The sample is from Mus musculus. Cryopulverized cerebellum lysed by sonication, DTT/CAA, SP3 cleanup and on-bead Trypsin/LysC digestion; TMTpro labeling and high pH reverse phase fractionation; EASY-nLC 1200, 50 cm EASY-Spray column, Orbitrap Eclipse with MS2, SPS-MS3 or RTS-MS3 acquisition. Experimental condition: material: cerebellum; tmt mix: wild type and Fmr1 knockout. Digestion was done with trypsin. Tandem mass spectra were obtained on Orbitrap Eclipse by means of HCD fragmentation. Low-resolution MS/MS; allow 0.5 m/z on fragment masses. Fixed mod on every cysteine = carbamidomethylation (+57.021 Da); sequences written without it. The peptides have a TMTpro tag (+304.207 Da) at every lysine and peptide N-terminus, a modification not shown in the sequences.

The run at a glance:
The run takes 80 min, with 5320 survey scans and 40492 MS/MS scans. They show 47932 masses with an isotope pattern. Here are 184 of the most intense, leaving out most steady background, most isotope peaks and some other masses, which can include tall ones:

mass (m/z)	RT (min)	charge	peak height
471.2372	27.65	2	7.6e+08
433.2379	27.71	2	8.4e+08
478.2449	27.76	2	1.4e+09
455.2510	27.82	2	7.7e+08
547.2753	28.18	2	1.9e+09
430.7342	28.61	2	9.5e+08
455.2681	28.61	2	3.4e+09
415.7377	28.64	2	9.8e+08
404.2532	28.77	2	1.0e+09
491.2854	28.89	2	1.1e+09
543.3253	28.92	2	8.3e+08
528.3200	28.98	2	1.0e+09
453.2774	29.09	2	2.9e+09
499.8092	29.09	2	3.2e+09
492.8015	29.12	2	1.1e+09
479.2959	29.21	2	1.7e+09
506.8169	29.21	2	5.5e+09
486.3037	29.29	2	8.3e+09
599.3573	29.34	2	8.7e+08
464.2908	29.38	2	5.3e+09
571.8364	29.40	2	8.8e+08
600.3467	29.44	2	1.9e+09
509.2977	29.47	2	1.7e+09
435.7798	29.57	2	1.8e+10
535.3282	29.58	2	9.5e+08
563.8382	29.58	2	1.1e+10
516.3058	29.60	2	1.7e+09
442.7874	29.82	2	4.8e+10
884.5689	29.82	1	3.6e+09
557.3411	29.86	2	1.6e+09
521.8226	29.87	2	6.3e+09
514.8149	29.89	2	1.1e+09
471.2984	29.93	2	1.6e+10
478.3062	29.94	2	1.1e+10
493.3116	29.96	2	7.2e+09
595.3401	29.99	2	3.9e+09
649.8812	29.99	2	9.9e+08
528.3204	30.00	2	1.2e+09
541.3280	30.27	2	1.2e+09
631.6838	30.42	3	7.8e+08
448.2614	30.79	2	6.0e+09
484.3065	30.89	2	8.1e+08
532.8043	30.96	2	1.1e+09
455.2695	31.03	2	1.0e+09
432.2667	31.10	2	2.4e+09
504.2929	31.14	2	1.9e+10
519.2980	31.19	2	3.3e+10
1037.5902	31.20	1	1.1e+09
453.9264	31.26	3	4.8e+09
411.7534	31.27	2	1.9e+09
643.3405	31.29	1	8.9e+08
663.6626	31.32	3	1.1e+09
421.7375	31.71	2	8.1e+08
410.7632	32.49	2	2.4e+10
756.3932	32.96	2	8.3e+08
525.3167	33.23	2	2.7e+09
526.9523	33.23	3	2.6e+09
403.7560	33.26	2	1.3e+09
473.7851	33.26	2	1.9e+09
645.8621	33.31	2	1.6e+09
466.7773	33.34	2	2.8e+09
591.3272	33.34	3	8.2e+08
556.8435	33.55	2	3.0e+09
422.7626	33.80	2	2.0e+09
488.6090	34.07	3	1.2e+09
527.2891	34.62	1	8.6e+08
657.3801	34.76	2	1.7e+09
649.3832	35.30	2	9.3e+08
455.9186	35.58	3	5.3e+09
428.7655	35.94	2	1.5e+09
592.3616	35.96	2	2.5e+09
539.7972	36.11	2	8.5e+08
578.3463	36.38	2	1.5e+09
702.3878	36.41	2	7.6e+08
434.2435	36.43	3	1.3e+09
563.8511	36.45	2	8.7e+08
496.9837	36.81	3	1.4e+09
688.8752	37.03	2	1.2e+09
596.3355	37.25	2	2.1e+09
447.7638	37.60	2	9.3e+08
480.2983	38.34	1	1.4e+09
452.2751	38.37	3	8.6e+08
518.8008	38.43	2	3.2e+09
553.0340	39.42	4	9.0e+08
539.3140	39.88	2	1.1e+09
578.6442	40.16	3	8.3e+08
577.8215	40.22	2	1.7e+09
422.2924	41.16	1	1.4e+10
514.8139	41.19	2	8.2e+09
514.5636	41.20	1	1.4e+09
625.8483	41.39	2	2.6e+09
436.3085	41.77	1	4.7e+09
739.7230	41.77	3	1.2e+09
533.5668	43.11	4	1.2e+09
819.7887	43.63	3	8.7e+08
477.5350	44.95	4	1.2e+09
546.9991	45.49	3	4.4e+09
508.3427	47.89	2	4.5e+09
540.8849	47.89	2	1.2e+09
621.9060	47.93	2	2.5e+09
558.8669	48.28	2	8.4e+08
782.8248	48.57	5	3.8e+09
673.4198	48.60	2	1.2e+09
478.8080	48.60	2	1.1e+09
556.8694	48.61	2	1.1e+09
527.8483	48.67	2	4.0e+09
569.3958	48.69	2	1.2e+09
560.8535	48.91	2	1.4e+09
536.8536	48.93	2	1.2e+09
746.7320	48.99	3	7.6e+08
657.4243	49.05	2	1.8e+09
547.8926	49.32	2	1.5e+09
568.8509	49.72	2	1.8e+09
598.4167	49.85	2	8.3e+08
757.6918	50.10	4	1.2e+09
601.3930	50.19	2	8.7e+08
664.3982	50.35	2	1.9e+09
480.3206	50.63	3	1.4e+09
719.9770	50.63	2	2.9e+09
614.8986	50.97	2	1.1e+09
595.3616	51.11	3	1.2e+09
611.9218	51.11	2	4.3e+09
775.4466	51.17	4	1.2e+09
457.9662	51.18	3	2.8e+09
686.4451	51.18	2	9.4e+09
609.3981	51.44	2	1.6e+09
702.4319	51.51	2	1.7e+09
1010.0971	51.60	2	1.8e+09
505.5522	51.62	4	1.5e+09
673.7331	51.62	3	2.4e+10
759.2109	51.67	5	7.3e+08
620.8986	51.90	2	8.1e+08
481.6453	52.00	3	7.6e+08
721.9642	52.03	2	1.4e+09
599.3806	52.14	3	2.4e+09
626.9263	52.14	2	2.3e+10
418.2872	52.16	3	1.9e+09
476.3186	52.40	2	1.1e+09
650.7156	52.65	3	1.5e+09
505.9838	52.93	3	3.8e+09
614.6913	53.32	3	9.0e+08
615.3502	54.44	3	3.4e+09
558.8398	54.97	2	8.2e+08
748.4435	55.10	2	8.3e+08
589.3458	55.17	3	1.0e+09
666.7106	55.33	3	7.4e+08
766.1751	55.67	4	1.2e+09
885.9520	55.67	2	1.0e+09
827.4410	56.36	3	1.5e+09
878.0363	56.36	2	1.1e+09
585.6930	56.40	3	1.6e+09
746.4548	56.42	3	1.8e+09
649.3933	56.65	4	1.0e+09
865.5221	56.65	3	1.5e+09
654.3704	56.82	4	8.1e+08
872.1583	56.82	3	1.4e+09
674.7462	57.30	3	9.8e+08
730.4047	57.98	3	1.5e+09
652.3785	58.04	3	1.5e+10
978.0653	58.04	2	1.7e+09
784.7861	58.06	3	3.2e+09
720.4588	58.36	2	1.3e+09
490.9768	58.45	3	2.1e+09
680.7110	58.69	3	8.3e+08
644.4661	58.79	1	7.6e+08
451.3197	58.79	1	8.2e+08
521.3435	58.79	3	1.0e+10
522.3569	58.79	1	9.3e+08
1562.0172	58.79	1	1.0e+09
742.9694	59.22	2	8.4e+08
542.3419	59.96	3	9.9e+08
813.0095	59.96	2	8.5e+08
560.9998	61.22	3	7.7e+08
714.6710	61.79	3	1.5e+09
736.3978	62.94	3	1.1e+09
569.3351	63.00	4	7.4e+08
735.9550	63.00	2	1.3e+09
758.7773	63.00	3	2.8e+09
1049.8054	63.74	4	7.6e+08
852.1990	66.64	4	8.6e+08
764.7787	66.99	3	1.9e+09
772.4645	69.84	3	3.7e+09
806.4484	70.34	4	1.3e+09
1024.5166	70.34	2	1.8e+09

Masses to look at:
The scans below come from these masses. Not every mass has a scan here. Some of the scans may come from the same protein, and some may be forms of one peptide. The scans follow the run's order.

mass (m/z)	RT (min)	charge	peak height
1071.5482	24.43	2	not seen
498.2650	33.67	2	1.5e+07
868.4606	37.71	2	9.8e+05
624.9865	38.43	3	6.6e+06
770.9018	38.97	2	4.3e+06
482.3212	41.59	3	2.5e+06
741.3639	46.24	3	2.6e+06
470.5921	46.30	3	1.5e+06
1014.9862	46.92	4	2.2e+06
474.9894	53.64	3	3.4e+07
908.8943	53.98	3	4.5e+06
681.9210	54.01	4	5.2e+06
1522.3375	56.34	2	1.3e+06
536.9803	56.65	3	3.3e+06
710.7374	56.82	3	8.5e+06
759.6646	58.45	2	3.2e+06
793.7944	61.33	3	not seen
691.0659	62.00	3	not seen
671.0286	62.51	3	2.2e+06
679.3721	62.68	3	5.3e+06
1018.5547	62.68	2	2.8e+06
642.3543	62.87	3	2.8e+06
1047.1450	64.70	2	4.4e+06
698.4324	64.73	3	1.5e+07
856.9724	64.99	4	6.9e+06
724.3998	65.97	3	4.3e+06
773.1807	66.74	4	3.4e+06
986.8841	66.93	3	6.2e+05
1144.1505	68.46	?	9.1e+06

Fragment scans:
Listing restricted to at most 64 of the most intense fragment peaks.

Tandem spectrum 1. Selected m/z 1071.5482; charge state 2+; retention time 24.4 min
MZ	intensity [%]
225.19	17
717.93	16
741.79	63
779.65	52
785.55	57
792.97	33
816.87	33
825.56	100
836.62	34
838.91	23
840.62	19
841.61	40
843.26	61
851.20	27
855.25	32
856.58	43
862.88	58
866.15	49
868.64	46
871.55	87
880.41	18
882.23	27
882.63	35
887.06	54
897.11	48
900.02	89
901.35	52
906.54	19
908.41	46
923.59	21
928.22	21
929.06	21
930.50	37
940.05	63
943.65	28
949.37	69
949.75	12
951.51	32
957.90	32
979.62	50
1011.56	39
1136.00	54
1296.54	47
Sequences that fit: none found

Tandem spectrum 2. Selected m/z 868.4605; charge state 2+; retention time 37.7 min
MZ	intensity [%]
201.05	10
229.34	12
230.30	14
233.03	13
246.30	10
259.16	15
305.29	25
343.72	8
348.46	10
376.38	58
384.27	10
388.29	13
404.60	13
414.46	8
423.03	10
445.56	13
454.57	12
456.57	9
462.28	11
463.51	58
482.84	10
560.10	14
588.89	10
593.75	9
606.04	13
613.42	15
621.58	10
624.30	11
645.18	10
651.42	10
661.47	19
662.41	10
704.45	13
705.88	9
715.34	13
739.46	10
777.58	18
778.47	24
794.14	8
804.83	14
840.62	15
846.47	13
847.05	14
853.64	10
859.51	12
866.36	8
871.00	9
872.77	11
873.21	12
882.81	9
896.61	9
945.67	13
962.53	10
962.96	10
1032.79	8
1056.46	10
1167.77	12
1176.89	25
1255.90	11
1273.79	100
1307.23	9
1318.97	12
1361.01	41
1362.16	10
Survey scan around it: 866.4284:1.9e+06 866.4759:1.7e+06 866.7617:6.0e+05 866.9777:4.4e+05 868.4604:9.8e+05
Sequences that fit:
1. ASPGSEELTVTNAR [99%]
From: Kinesin-like protein KIFC1 (Kifc1, Q9QWT9)
Annotation:
229.34	y2-NH3
246.30	y2
348.46	a1
376.38	b1
463.51	b2
588.89	y11++
661.47	y6
662.41	y6 iso1
704.45	b5
859.51	precursor-H2O++
962.53	b7
1032.79	y9
1176.89	y11 or b9
1273.79	y12
1361.01	y13
1362.16	y13 iso1

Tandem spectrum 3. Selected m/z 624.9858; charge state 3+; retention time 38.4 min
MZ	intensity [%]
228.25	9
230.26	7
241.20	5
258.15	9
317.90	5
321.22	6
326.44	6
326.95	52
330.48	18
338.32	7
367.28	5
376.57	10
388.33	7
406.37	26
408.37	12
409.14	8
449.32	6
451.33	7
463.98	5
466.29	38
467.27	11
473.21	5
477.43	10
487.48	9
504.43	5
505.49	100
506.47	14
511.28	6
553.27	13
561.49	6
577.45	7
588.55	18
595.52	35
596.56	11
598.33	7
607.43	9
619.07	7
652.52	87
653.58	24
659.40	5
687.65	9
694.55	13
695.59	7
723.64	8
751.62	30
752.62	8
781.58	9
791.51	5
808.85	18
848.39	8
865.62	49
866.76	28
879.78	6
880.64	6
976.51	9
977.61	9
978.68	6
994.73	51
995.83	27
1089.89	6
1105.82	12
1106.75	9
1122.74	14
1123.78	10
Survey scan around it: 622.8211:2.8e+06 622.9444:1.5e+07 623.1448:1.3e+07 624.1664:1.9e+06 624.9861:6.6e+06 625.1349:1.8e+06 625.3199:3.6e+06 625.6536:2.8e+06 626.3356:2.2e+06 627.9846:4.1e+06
Sequences that fit:
1. TVM(ox)VQEGNVEGAYR [99%]
From: Small ribosomal subunit protein bS21m (Mrps21, P58059)
Annotation:
326.95	b3++
338.32	y2
376.57	b4++
406.37	b1
449.32	y4-NH3
466.29	y4
467.27	y4 iso1
477.43	a2
487.48	b2-H2O
505.49	b2
506.47	b2 iso1
577.45	y5-H2O
595.52	y5
596.56	y5 iso1
652.52	b3
653.58	b3 iso1
694.55	y6
723.64	a4
751.62	b4
752.62	b4 iso1
791.51	y7-NH3
865.62	y8
866.76	y8 iso1
879.78	b5
977.61	y9-NH3
978.68	y9-NH3 iso1
994.73	y9
995.83	y9 iso1
1122.74	y10
1123.78	y10 iso1

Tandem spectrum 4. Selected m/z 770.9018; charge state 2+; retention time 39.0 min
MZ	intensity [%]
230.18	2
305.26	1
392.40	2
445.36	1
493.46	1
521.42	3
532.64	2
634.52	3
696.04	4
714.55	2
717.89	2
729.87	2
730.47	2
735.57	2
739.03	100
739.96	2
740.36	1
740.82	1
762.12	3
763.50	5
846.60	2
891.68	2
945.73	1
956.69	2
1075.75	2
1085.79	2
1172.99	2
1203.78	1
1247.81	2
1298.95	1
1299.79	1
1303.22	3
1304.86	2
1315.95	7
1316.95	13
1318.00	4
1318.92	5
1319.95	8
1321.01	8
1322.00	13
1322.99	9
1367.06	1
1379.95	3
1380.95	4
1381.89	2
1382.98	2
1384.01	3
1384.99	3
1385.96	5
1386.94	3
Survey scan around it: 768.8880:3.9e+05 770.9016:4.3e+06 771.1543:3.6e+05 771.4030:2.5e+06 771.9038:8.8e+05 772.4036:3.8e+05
Sequences that fit:
1. SELEM(ox)VSGNVR [90%]
From: Target of Myb1 membrane trafficking protein (Tom1, O88746)
Annotation:
521.42	b2
634.52	b3
762.12	precursor-H2O++
763.50	b4

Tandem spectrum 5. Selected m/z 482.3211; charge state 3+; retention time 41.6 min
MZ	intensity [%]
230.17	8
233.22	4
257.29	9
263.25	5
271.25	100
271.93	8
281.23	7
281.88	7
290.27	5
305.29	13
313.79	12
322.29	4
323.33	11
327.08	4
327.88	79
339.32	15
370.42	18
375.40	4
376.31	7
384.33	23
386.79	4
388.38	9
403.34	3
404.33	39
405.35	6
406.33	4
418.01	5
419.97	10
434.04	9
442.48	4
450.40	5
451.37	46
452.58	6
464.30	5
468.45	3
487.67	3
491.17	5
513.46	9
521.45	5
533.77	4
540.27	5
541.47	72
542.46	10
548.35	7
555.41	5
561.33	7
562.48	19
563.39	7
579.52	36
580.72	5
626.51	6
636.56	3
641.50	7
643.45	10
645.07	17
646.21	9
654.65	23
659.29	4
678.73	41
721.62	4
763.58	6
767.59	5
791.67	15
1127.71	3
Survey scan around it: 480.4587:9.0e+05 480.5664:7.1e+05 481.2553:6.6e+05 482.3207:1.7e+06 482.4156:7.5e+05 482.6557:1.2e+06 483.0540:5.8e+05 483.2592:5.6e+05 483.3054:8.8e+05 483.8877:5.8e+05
Sequences that fit:
1. LHVLLNK [85%]
From: E3 ubiquitin-protein ligase RNF213 (Rnf213, E9Q555)
Annotation:
327.88	b3++
384.33	b4++
451.37	y1
555.41	b2
626.51	a3
636.56	b3-H2O
654.65	b3
678.73	y3
767.59	b4
791.67	y4

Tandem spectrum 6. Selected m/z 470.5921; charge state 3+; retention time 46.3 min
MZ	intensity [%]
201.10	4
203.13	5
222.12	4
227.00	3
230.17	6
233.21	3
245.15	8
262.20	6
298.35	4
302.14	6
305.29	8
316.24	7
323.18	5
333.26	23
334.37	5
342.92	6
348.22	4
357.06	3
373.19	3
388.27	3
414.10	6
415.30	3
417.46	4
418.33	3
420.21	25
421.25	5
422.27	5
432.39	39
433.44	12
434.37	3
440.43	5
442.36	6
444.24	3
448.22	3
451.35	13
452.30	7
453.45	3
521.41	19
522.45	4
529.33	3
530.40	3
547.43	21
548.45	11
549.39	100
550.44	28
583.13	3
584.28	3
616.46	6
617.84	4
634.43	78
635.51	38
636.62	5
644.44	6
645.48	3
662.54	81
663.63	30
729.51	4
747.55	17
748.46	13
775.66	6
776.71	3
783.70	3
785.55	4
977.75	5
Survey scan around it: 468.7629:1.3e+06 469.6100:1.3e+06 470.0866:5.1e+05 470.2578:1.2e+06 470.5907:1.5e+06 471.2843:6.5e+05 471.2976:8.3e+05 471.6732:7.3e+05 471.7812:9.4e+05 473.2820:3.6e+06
Sequences that fit:
1. DEILSDVASR picked at isotope +1 [99%]
From: Cysteine protease ATG4B (Atg4b, Q8BGE6)
Annotation:
245.15	y2-NH3
262.20	y2
316.24	y3-NH3
333.26	y3
420.21	b1
421.25	b1 iso1
432.39	y4
433.44	y4 iso1
521.41	a2
547.43	y5
549.39	b2
550.44	b2 iso1
616.46	y6-H2O
634.43	y6
635.51	y6 iso1
644.44	b3-H2O
645.48	b3-H2O iso1
662.54	b3
663.63	b3 iso1
729.51	y7-H2O
747.55	y7
775.66	b4
776.71	b4 iso1
977.75	b6

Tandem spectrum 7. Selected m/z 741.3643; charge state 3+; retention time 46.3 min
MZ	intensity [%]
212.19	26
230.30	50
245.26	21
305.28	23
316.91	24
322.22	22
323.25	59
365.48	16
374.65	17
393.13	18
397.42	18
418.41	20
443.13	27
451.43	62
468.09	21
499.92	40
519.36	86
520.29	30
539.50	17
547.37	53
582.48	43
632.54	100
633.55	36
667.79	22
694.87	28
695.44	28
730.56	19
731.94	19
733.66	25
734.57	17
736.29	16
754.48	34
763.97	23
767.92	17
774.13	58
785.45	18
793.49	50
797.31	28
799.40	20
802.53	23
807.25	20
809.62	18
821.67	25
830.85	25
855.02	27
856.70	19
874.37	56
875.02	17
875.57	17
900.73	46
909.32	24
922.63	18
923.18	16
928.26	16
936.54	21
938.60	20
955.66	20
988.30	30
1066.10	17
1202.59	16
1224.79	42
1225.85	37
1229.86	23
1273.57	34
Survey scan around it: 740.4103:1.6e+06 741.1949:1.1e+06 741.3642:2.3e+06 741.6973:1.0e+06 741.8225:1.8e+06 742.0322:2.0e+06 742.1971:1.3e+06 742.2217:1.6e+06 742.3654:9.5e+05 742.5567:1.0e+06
Sequences that fit:
1. IEFDNDADPM(ox)SESK [99%]
From: Integrin alpha-6 (Itga6, Q61739)
Annotation:
418.41	b1
451.43	y1
499.92	y6++
519.36	a2
547.37	b2
754.48	y4
809.62	b4
1224.79	b8
1225.85	b8 iso1

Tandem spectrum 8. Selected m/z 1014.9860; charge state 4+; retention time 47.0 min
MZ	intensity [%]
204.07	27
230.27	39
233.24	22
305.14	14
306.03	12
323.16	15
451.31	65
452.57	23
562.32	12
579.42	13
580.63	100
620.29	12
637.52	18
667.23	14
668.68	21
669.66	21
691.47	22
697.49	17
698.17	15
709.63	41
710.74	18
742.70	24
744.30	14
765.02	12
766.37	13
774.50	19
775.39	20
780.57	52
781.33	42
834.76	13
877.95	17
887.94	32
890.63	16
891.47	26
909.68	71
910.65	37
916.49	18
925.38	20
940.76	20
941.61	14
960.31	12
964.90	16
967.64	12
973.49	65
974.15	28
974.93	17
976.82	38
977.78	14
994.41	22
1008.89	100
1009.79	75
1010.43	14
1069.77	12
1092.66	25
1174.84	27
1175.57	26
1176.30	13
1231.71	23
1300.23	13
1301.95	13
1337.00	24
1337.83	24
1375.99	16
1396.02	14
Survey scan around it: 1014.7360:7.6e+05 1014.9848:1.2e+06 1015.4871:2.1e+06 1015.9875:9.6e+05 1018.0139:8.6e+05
Sequences that fit:
1. RGPEGEGSM(ox)DGPGPQGDAPSFLSDSATQVEAEEK [90%]
From: Ubiquitin carboxyl-terminal hydrolase 19 (Usp19, Q3UJD6)
Annotation:
451.31	y1
580.63	y2
697.49	b11++
709.63	y3
710.74	y3 iso1
774.50	b13++
780.57	y4
909.68	y5
910.65	y5 iso1
1008.89	y6 or b18++
1337.00	b10
1337.83	b10 iso1
1396.02	y10

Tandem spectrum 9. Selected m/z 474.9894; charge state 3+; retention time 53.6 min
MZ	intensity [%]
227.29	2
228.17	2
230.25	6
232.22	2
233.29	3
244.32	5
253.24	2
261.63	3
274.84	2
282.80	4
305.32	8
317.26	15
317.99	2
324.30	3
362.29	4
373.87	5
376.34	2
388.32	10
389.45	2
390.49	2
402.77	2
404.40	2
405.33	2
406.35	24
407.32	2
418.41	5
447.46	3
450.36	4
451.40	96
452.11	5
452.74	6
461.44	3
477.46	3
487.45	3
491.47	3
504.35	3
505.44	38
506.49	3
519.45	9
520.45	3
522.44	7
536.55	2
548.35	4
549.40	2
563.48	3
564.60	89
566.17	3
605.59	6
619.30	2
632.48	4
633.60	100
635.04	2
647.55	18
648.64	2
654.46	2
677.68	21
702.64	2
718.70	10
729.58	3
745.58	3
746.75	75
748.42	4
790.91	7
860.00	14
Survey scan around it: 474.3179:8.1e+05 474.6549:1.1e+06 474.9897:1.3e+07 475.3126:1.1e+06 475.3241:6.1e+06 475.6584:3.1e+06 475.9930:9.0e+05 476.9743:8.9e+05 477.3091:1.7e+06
Sequences that fit:
1. SLQILLK [40%]
2. TLQVLIK [15%]
3. TIQVILK [15%]
Annotation for the leading candidate:
451.40	y1
505.44	b2
506.49	b2 iso1
564.60	y2
605.59	a3
633.60	b3
677.68	y3
746.75	b4

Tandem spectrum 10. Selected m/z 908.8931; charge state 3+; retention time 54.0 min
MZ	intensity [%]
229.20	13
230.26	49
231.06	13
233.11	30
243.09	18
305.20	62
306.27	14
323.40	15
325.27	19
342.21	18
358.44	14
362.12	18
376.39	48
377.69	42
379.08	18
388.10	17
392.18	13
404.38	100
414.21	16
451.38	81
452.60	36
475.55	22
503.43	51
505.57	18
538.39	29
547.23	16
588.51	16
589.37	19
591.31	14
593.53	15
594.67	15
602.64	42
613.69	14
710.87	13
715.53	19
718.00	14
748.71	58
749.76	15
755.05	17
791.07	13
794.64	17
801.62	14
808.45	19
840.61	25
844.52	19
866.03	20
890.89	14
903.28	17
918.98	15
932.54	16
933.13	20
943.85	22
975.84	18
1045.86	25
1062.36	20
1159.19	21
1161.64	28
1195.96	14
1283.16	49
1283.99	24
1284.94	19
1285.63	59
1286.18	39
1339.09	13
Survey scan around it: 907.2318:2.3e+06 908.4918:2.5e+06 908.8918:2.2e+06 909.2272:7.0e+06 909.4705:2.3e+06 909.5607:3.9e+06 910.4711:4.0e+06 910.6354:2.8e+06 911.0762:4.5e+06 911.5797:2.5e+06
Sequences that fit:
1. VVVLEVQQRPQVPSIPISK [99%]
From: Ubiquitin carboxyl-terminal hydrolase 19 (Usp19, Q3UJD6)
Annotation:
376.39	a1
404.38	b1
451.38	y1
503.43	b2
538.39	y2
602.64	b3
715.53	b4
748.71	y4
749.76	y4 iso1
791.07	b11++
840.61	b12++
903.28	precursor-H2O+++
943.85	b6
1045.86	y7
1062.36	y16++
1161.64	y18++

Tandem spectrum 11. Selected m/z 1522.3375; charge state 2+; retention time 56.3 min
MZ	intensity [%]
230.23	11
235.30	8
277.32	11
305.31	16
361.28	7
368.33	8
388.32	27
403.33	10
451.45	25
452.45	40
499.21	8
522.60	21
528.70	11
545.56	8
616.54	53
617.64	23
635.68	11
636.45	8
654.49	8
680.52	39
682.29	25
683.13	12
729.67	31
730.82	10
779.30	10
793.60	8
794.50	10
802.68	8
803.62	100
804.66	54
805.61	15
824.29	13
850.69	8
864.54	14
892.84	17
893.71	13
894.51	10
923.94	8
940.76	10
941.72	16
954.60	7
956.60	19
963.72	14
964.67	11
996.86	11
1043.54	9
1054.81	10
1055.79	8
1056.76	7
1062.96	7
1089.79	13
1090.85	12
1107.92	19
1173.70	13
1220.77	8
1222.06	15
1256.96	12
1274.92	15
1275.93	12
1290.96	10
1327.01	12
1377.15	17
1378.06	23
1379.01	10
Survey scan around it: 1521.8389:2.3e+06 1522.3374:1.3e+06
Sequences that fit:
1. M(ox)LDLYSQISSVPIGYNHPALAK picked at isotope +2 [99%]
From: 4-aminobutyrate aminotransferase, mitochondrial (Abat, P61922)
Annotation:
451.45	y1
452.45	b1
522.60	y2
635.68	y3
680.52	b3
793.60	b4
803.62	y5
804.66	y5 iso1
940.76	y6
956.60	b5
1054.81	y7
1055.79	y7 iso1
1274.92	y9
1275.93	y9 iso1

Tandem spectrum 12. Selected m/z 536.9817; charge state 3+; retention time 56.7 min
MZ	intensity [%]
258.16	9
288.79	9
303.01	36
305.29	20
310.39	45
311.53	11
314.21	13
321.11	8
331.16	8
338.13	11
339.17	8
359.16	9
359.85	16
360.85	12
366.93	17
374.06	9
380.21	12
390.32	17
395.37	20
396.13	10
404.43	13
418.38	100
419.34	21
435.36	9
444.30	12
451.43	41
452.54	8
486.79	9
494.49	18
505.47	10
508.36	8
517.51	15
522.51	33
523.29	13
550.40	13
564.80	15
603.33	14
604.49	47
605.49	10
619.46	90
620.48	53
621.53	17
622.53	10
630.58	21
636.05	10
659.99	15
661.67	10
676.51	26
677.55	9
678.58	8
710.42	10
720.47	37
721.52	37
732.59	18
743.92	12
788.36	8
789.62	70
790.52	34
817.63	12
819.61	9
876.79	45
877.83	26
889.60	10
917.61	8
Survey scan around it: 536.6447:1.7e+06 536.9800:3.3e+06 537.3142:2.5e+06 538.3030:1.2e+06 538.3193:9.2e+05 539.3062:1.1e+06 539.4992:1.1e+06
Sequences that fit:
1. LWQGVTPAIYR picked at isotope +1 [99%]
From: Mitochondrial uncoupling protein 4 (Slc25a27, Q9D6D0)
Annotation:
303.01	b2++
310.39	y5++
418.38	b1
419.34	b1 iso1
451.43	y3
452.54	y3 iso1
522.51	y4
604.49	b2
605.49	b2 iso1
619.46	y5
636.05	b9++
720.47	y6
732.59	b3
789.62	b4
790.52	b4 iso1
819.61	y7

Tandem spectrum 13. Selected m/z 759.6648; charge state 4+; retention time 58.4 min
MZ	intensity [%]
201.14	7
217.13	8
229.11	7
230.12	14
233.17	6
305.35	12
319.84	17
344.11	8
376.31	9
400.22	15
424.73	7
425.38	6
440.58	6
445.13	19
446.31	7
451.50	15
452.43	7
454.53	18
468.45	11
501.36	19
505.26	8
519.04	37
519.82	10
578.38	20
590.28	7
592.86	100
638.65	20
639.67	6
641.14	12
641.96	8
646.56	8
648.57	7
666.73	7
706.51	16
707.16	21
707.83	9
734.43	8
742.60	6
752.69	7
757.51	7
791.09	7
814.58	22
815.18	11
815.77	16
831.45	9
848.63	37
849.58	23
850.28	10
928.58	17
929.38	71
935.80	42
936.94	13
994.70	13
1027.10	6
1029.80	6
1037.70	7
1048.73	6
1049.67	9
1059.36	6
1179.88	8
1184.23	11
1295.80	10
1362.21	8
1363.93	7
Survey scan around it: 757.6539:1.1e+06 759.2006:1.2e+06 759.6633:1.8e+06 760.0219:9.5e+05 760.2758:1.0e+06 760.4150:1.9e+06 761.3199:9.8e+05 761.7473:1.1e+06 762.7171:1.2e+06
Sequences that fit:
1. KGLEFPMTDLDMLSPIHTPQR picked at isotope +1 [99%]
From: Target of Myb1 membrane trafficking protein (Tom1, O88746)
Annotation:
319.84	y5++
376.31	y6++
400.22	y3
454.53	b3++
468.45	y8++
501.36	y4
519.04	b4++
592.86	b5++
638.65	y5
639.67	y5 iso1
641.14	b6++
706.51	b7++
734.43	y6-NH3
814.58	b9++
848.63	y7
849.58	y7 iso1
928.58	b11++
935.80	y8
936.94	y8 iso1
1048.73	y9
1179.88	y10

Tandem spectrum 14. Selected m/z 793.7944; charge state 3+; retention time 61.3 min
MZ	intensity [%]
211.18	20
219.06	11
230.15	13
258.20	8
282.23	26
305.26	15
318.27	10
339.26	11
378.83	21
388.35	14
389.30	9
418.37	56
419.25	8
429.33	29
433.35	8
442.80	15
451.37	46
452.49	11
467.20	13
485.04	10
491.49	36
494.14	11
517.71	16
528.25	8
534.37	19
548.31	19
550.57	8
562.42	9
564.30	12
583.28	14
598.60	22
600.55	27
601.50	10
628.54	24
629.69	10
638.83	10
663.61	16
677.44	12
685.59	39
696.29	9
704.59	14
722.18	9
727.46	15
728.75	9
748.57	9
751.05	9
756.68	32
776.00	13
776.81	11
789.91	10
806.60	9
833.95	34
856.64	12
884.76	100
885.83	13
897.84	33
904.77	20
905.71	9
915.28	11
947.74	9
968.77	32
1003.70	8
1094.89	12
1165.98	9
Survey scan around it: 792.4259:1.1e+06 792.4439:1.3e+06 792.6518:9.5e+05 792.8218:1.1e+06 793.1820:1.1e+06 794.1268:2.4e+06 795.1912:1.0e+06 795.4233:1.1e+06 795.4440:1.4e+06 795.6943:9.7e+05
Sequences that fit:
1. LPIGAQPLAM(ox)VAGLEM(ox)K [99%]
From: Inositol polyphosphate 5-phosphatase OCRL (Ocrl, Q6NVF0)
Annotation:
418.37	b1
419.25	b1 iso1
451.37	y1
452.49	y1 iso1
485.04	y6++
491.49	b7++
548.31	b8++
598.60	y2
600.55	a3
628.54	b3
629.69	b3 iso1
685.59	b4
727.46	y3
748.57	y11++
756.68	b5
884.76	b6
885.83	b6 iso1
897.84	y5
968.77	y6
1094.89	b8
1165.98	b9

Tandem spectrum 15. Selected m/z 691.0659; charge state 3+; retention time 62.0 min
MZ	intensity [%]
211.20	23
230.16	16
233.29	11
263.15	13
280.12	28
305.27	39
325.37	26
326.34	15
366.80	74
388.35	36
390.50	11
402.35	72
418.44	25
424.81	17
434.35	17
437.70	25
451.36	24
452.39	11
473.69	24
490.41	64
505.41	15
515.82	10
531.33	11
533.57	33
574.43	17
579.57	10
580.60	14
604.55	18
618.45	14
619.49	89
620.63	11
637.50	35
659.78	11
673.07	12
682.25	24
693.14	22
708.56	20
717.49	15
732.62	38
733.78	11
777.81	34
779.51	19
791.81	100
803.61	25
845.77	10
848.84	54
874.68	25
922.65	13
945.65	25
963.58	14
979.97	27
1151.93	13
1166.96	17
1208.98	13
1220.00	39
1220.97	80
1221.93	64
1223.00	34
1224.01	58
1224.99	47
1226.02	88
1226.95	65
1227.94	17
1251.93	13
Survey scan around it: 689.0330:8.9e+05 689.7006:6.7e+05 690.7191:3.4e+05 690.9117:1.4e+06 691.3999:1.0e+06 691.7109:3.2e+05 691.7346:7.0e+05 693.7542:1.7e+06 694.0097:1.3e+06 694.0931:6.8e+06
Sequences that fit:
1. EANLAAAFGKPINF [99%]
From: Dihydrolipoyl dehydrogenase, mitochondrial (Dld, O08749)
Annotation:
280.12	y2
434.35	b1
473.69	b7++
490.41	y4
505.41	b2
619.49	b3
620.63	b3 iso1
732.62	b4
733.78	b4 iso1
791.81	b10++
803.61	b5
874.68	b6
922.65	y5
945.65	b7

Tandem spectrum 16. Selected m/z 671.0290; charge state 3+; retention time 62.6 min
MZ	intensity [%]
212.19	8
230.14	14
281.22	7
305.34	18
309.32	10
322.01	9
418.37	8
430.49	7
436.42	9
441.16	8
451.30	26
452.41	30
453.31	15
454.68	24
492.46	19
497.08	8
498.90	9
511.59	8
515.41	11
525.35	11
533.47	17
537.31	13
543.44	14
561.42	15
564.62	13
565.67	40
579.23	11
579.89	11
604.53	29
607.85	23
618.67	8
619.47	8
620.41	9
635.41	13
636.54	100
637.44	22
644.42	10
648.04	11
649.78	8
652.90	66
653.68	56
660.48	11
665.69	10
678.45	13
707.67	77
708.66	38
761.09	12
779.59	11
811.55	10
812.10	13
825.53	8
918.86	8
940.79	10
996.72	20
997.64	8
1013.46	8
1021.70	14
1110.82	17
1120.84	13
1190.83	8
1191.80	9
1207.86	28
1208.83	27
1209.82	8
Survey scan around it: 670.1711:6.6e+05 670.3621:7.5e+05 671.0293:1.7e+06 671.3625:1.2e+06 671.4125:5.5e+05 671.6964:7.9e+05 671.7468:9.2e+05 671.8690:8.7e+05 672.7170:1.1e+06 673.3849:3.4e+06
Sequences that fit:
1. FLAAPPNGNFADAVFR [99%]
From: DnaJ heat shock protein family (Hsp40) member C13 (Dnajc13, D4AFX7)
Annotation:
305.34	y2-NH3
452.41	b1
492.46	y4
498.90	y9++
565.67	b2
604.53	y11++
618.67	b3-H2O
636.54	b3
637.44	b3 iso1
652.90	y12++
660.48	y6-H2O
678.45	y6
707.67	b4
708.66	b4 iso1
825.53	y7
996.72	y9
997.64	y9 iso1
1110.82	y10
1207.86	y11

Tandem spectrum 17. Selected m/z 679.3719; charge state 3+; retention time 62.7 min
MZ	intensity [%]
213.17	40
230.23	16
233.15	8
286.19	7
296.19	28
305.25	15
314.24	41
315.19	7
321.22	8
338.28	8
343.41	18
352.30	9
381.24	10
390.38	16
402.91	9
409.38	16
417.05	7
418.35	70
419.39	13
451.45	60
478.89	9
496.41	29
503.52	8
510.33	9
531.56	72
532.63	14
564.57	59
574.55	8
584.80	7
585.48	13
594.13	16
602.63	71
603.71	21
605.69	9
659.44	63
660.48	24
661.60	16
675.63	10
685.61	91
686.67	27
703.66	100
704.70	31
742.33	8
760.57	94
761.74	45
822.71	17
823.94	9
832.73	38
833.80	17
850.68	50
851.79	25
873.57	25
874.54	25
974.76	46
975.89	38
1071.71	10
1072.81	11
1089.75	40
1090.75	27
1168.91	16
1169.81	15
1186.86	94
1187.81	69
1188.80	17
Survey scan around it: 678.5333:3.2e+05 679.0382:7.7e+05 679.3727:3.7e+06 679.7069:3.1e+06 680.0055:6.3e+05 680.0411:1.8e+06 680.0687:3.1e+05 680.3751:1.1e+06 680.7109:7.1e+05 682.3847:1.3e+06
Sequences that fit:
1. LIATFPDTLTYSAYR [99%]
From: Integrin alpha-6 (Itga6, Q61739)
Annotation:
338.28	y2
390.38	a1
409.38	y3
418.35	b1
419.39	b1 iso1
478.89	y8-H2O++
496.41	y4
503.52	a2
531.56	b2
532.63	b2 iso1
574.55	a3
594.13	y10++
602.63	b3
603.71	b3 iso1
659.44	y5
660.48	y5 iso1
675.63	a4
685.61	b4-H2O
686.67	b4-H2O iso1
703.66	b4
704.70	b4 iso1
760.57	y6
761.74	y6 iso1
822.71	a5
832.73	b5-H2O
833.80	b5-H2O iso1
850.68	b5
851.79	b5 iso1
873.57	y7
974.76	y8
1071.71	y9-H2O
1089.75	y9
1090.75	y9 iso1
1186.86	y10
1187.81	y10 iso1

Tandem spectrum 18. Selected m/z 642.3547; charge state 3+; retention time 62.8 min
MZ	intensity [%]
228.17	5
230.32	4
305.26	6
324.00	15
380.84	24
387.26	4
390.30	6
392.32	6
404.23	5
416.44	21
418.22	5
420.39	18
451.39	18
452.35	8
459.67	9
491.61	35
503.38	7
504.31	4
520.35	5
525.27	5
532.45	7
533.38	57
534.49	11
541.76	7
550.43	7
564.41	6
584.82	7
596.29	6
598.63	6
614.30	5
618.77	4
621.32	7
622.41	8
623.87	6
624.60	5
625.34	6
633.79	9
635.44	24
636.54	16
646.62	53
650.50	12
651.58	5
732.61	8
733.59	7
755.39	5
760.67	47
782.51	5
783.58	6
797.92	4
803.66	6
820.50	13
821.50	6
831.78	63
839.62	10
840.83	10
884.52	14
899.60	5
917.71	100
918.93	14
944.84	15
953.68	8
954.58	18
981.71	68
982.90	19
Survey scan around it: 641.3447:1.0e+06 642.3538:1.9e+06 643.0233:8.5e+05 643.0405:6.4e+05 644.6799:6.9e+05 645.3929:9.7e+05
Sequences that fit:
1. DLLNALPSM(ox)FINTR [99%]
From: SEC24 homolog B, COPII coat complex component (Sec24b, Q80ZX0)
Annotation:
324.00	b3++
390.30	y3
416.44	b5++
420.39	b1
491.61	y8++
503.38	y4
533.38	b2
534.49	b2 iso1
646.62	b3
650.50	y5
651.58	y5 iso1
732.61	a4
760.67	b4
803.66	a5
831.78	b5
884.52	y7
944.84	b6
981.71	y8
982.90	y8 iso1

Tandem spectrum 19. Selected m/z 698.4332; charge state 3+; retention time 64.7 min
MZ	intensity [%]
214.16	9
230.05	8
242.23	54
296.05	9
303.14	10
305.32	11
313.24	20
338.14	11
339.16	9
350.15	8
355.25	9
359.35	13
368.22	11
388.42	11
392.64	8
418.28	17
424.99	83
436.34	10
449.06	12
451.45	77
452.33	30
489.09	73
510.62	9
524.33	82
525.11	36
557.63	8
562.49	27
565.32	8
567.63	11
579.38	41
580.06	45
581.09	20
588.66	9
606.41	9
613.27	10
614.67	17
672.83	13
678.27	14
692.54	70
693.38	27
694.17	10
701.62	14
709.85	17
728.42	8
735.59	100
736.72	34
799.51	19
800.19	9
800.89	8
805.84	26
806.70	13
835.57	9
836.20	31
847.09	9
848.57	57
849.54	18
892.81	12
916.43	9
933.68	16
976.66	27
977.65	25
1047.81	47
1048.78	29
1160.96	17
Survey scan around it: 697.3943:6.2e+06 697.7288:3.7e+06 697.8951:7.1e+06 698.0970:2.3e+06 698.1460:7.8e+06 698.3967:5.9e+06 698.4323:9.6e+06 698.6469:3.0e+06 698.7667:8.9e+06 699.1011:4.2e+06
Sequences that fit:
1. LSTELQALQILQK [99%]
From: Protein FAM98B (Fam98b, Q80VD1)
Annotation:
418.28	b1
424.99	b5++
451.45	y1
452.33	y1 iso1
489.09	b6++
524.33	b7++ or y6++
562.49	y2-NH3
579.38	y2
606.41	b3
692.54	y3
693.38	y3 iso1
701.62	b10++
735.59	b4
736.72	b4 iso1
805.84	y4
806.70	y4 iso1
848.57	b5
849.54	b5 iso1
933.68	y5
976.66	b6
1047.81	b7
1048.78	b7 iso1
1160.96	b8

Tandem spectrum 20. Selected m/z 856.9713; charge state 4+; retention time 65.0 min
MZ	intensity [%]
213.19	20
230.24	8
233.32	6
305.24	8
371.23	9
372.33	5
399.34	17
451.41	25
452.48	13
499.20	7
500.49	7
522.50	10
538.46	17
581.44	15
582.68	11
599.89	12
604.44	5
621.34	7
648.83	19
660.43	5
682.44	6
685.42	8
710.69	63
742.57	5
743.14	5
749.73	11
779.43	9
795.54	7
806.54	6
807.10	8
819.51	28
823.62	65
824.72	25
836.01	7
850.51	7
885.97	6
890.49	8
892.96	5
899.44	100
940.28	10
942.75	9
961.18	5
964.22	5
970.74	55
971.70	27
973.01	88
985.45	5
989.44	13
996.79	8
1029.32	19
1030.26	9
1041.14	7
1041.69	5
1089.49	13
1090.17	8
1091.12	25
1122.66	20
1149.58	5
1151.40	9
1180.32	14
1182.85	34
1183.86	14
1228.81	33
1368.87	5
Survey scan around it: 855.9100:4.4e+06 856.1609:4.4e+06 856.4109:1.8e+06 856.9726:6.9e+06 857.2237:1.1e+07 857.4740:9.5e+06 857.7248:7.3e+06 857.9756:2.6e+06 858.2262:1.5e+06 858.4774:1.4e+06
Sequences that fit:
1. FEELFPDWIFPSESERDKIK [99%]
From: Mitogen-activated protein kinase 9 (Mapk9, Q9WTU6)
Annotation:
451.41	y1
499.20	y3++
581.44	b2
599.89	y10+++
682.44	a3
710.69	b3
807.10	y8++
819.51	y15+++
823.62	b4
824.72	b4 iso1
899.44	y10++
942.75	a5
970.74	b5
973.01	y11++
996.79	y3
1029.32	y12++
1182.85	b7
1183.86	b7 iso1
1368.87	b8

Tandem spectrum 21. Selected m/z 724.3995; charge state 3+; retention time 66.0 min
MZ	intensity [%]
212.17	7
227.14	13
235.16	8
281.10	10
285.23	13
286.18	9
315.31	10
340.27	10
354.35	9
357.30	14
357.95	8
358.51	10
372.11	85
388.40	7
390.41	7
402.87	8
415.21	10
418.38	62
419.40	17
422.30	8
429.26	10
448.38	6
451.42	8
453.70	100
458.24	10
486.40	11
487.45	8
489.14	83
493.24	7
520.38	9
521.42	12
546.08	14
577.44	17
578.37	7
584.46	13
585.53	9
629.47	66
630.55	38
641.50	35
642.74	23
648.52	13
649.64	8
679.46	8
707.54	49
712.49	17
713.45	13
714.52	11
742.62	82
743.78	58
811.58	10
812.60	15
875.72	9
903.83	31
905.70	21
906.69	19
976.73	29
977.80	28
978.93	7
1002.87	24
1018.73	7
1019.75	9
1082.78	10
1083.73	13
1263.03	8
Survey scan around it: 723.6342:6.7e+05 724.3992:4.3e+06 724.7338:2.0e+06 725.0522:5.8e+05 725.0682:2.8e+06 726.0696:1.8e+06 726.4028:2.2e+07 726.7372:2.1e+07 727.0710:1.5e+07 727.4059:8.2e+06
Sequences that fit:
1. IPNIYAIGDVVAGPM(ox)LAH [99%]
From: Dihydrolipoyl dehydrogenase, mitochondrial (Dld, O08749)
Annotation:
227.14	y2
340.27	y3
372.11	b4++
390.41	a1
418.38	b1
419.40	b1 iso1
489.14	b6++
584.46	y5
629.47	b3
641.50	y6
712.49	y7
742.62	b4
811.58	y8
905.70	b5
976.73	b6
1082.78	y11

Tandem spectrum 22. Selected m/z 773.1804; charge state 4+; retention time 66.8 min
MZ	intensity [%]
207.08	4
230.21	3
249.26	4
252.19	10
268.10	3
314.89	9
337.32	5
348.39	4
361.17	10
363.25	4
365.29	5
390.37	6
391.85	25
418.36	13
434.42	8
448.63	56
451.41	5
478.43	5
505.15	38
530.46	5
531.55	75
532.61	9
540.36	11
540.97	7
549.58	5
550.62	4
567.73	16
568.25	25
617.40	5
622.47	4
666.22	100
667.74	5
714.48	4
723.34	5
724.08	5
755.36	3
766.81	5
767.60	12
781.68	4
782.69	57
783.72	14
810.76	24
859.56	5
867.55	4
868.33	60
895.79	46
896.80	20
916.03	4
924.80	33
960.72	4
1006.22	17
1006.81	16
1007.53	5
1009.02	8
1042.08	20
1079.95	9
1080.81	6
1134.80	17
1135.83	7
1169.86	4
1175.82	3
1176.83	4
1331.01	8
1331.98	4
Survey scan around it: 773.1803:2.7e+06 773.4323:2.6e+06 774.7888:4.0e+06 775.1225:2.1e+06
Sequences that fit:
1. ILPPGLLAYLDSSDPVPEKDADR [99%]
From: DnaJ heat shock protein family (Hsp40) member C13 (Dnajc13, D4AFX7)
Annotation:
314.89	b3++
390.37	a1
391.85	b5++
418.36	b1
448.63	b6++
505.15	b7++
531.55	b2
532.61	b2 iso1
568.25	y7++
666.22	y9++
782.69	b5
783.72	b5 iso1
810.76	y12++
868.33	y13++
895.79	b6
896.80	b6 iso1
924.80	y14++
1006.22	y15++
1009.02	b7
1079.95	b8
1080.81	b8 iso1
1134.80	y7
1135.83	y7 iso1
1331.01	y9
1331.98	y9 iso1

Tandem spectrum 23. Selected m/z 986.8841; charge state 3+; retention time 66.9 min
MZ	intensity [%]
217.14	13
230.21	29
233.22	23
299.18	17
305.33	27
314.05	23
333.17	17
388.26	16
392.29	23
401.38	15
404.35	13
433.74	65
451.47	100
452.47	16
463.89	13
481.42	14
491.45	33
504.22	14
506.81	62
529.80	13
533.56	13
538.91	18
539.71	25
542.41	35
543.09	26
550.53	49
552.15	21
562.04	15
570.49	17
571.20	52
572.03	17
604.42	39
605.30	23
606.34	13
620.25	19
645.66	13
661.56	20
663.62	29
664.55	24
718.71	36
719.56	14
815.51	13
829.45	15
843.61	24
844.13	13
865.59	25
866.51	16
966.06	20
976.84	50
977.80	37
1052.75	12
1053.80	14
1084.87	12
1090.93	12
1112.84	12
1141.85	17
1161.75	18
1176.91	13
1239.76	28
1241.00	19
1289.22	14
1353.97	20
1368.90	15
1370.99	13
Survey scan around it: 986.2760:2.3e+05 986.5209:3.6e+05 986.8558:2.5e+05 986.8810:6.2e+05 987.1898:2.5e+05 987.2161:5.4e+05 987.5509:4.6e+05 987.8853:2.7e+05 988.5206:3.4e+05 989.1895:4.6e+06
Sequences that fit:
1. SVIGGM(ox)M(ox)AGVIGQFLANPTDLVK [99%]
From: Mitochondrial uncoupling protein 4 (Slc25a27, Q9D6D0)
Annotation:
392.29	b1
451.47	y1
452.47	y1 iso1
491.45	b2
542.41	b8++
550.53	y2
571.20	b9++
604.42	b3
661.56	b4
663.62	y3
718.71	b5
719.56	b5 iso1
865.59	b6
866.51	b6 iso1
976.84	y6
977.80	y6 iso1
1161.75	y8
1239.76	b10

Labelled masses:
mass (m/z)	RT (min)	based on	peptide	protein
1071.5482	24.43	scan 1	not assigned	-
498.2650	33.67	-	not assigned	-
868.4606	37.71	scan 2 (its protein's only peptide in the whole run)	ASPGSEELTVTNAR	Kifc1 (rests on one peptide)
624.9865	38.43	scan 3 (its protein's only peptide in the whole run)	TVM(ox)VQEGNVEGAYR	Mrps21 (rests on one peptide)
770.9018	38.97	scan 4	SELEM(ox)VSGNVR	Tom1
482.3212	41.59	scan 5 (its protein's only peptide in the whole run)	LHVLLNK	Rnf213 (rests on one peptide)
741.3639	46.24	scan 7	IEFDNDADPM(ox)SESK	Itga6
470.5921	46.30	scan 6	DEILSDVASR picked at isotope +1	Atg4b
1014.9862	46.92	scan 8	RGPEGEGSM(ox)DGPGPQGDAPSFLSDSATQVEAEEK	Usp19
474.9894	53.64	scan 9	SLQILLK (only a guess)	-
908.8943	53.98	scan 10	VVVLEVQQRPQVPSIPISK	Usp19
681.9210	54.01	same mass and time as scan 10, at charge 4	VVVLEVQQRPQVPSIPISK	Usp19
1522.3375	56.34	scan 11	M(ox)LDLYSQISSVPIGYNHPALAK picked at isotope +2	Abat
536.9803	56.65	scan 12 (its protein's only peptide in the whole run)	LWQGVTPAIYR picked at isotope +1	Slc25a27 (rests on one peptide)
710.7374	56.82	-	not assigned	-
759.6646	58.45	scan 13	KGLEFPMTDLDMLSPIHTPQR picked at isotope +1	Tom1
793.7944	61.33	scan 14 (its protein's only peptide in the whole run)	LPIGAQPLAM(ox)VAGLEM(ox)K	Ocrl (rests on one peptide)
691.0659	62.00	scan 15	EANLAAAFGKPINF	Dld
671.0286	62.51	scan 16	FLAAPPNGNFADAVFR	Dnajc13
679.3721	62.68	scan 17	LIATFPDTLTYSAYR	Itga6
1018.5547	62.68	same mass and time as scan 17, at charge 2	LIATFPDTLTYSAYR	Itga6
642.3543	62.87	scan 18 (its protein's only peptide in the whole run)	DLLNALPSM(ox)FINTR	Sec24b (rests on one peptide)
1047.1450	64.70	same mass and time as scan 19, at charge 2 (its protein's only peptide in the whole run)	LSTELQALQILQK	Fam98b (rests on one peptide)
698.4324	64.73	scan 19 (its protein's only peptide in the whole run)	LSTELQALQILQK	Fam98b (rests on one peptide)
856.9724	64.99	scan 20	FEELFPDWIFPSESERDKIK	Mapk9
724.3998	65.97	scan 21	IPNIYAIGDVVAGPM(ox)LAH	Dld
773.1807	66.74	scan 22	ILPPGLLAYLDSSDPVPEKDADR	Dnajc13
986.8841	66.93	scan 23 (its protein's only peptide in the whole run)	SVIGGM(ox)M(ox)AGVIGQFLANPTDLVK	Slc25a27 (rests on one peptide)
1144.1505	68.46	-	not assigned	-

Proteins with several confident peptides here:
- Scans 4 and 13: 2 peptides of Target of Myb1 membrane trafficking protein (Tom1, O88746). These scans cover residues 147-167 and 222-232 of its 492 residues.
- Scans 7 and 17: 2 peptides of Integrin alpha-6 (Itga6, Q61739). These scans cover residues 97-110 and 700-714 of its 1091 residues.
- Scans 8 and 10: 2 peptides of Ubiquitin carboxyl-terminal hydrolase 19 (Usp19, Q3UJD6). These scans cover residues 213-246 and 814-832 of its 1360 residues.
- Scans 12 and 23: 2 peptides of Mitochondrial uncoupling protein 4 (Slc25a27, Q9D6D0). These scans cover residues 86-96 and 129-151 of its 322 residues.
- Scans 15 and 21: 2 peptides of Dihydrolipoyl dehydrogenase, mitochondrial (Dld, O08749). These scans cover residues 347-364 and 496-509 of its 509 residues.
- Scans 16 and 22: 2 peptides of DnaJ heat shock protein family (Hsp40) member C13 (Dnajc13, D4AFX7). These scans cover residues 361-376 and 655-677 of its 2248 residues.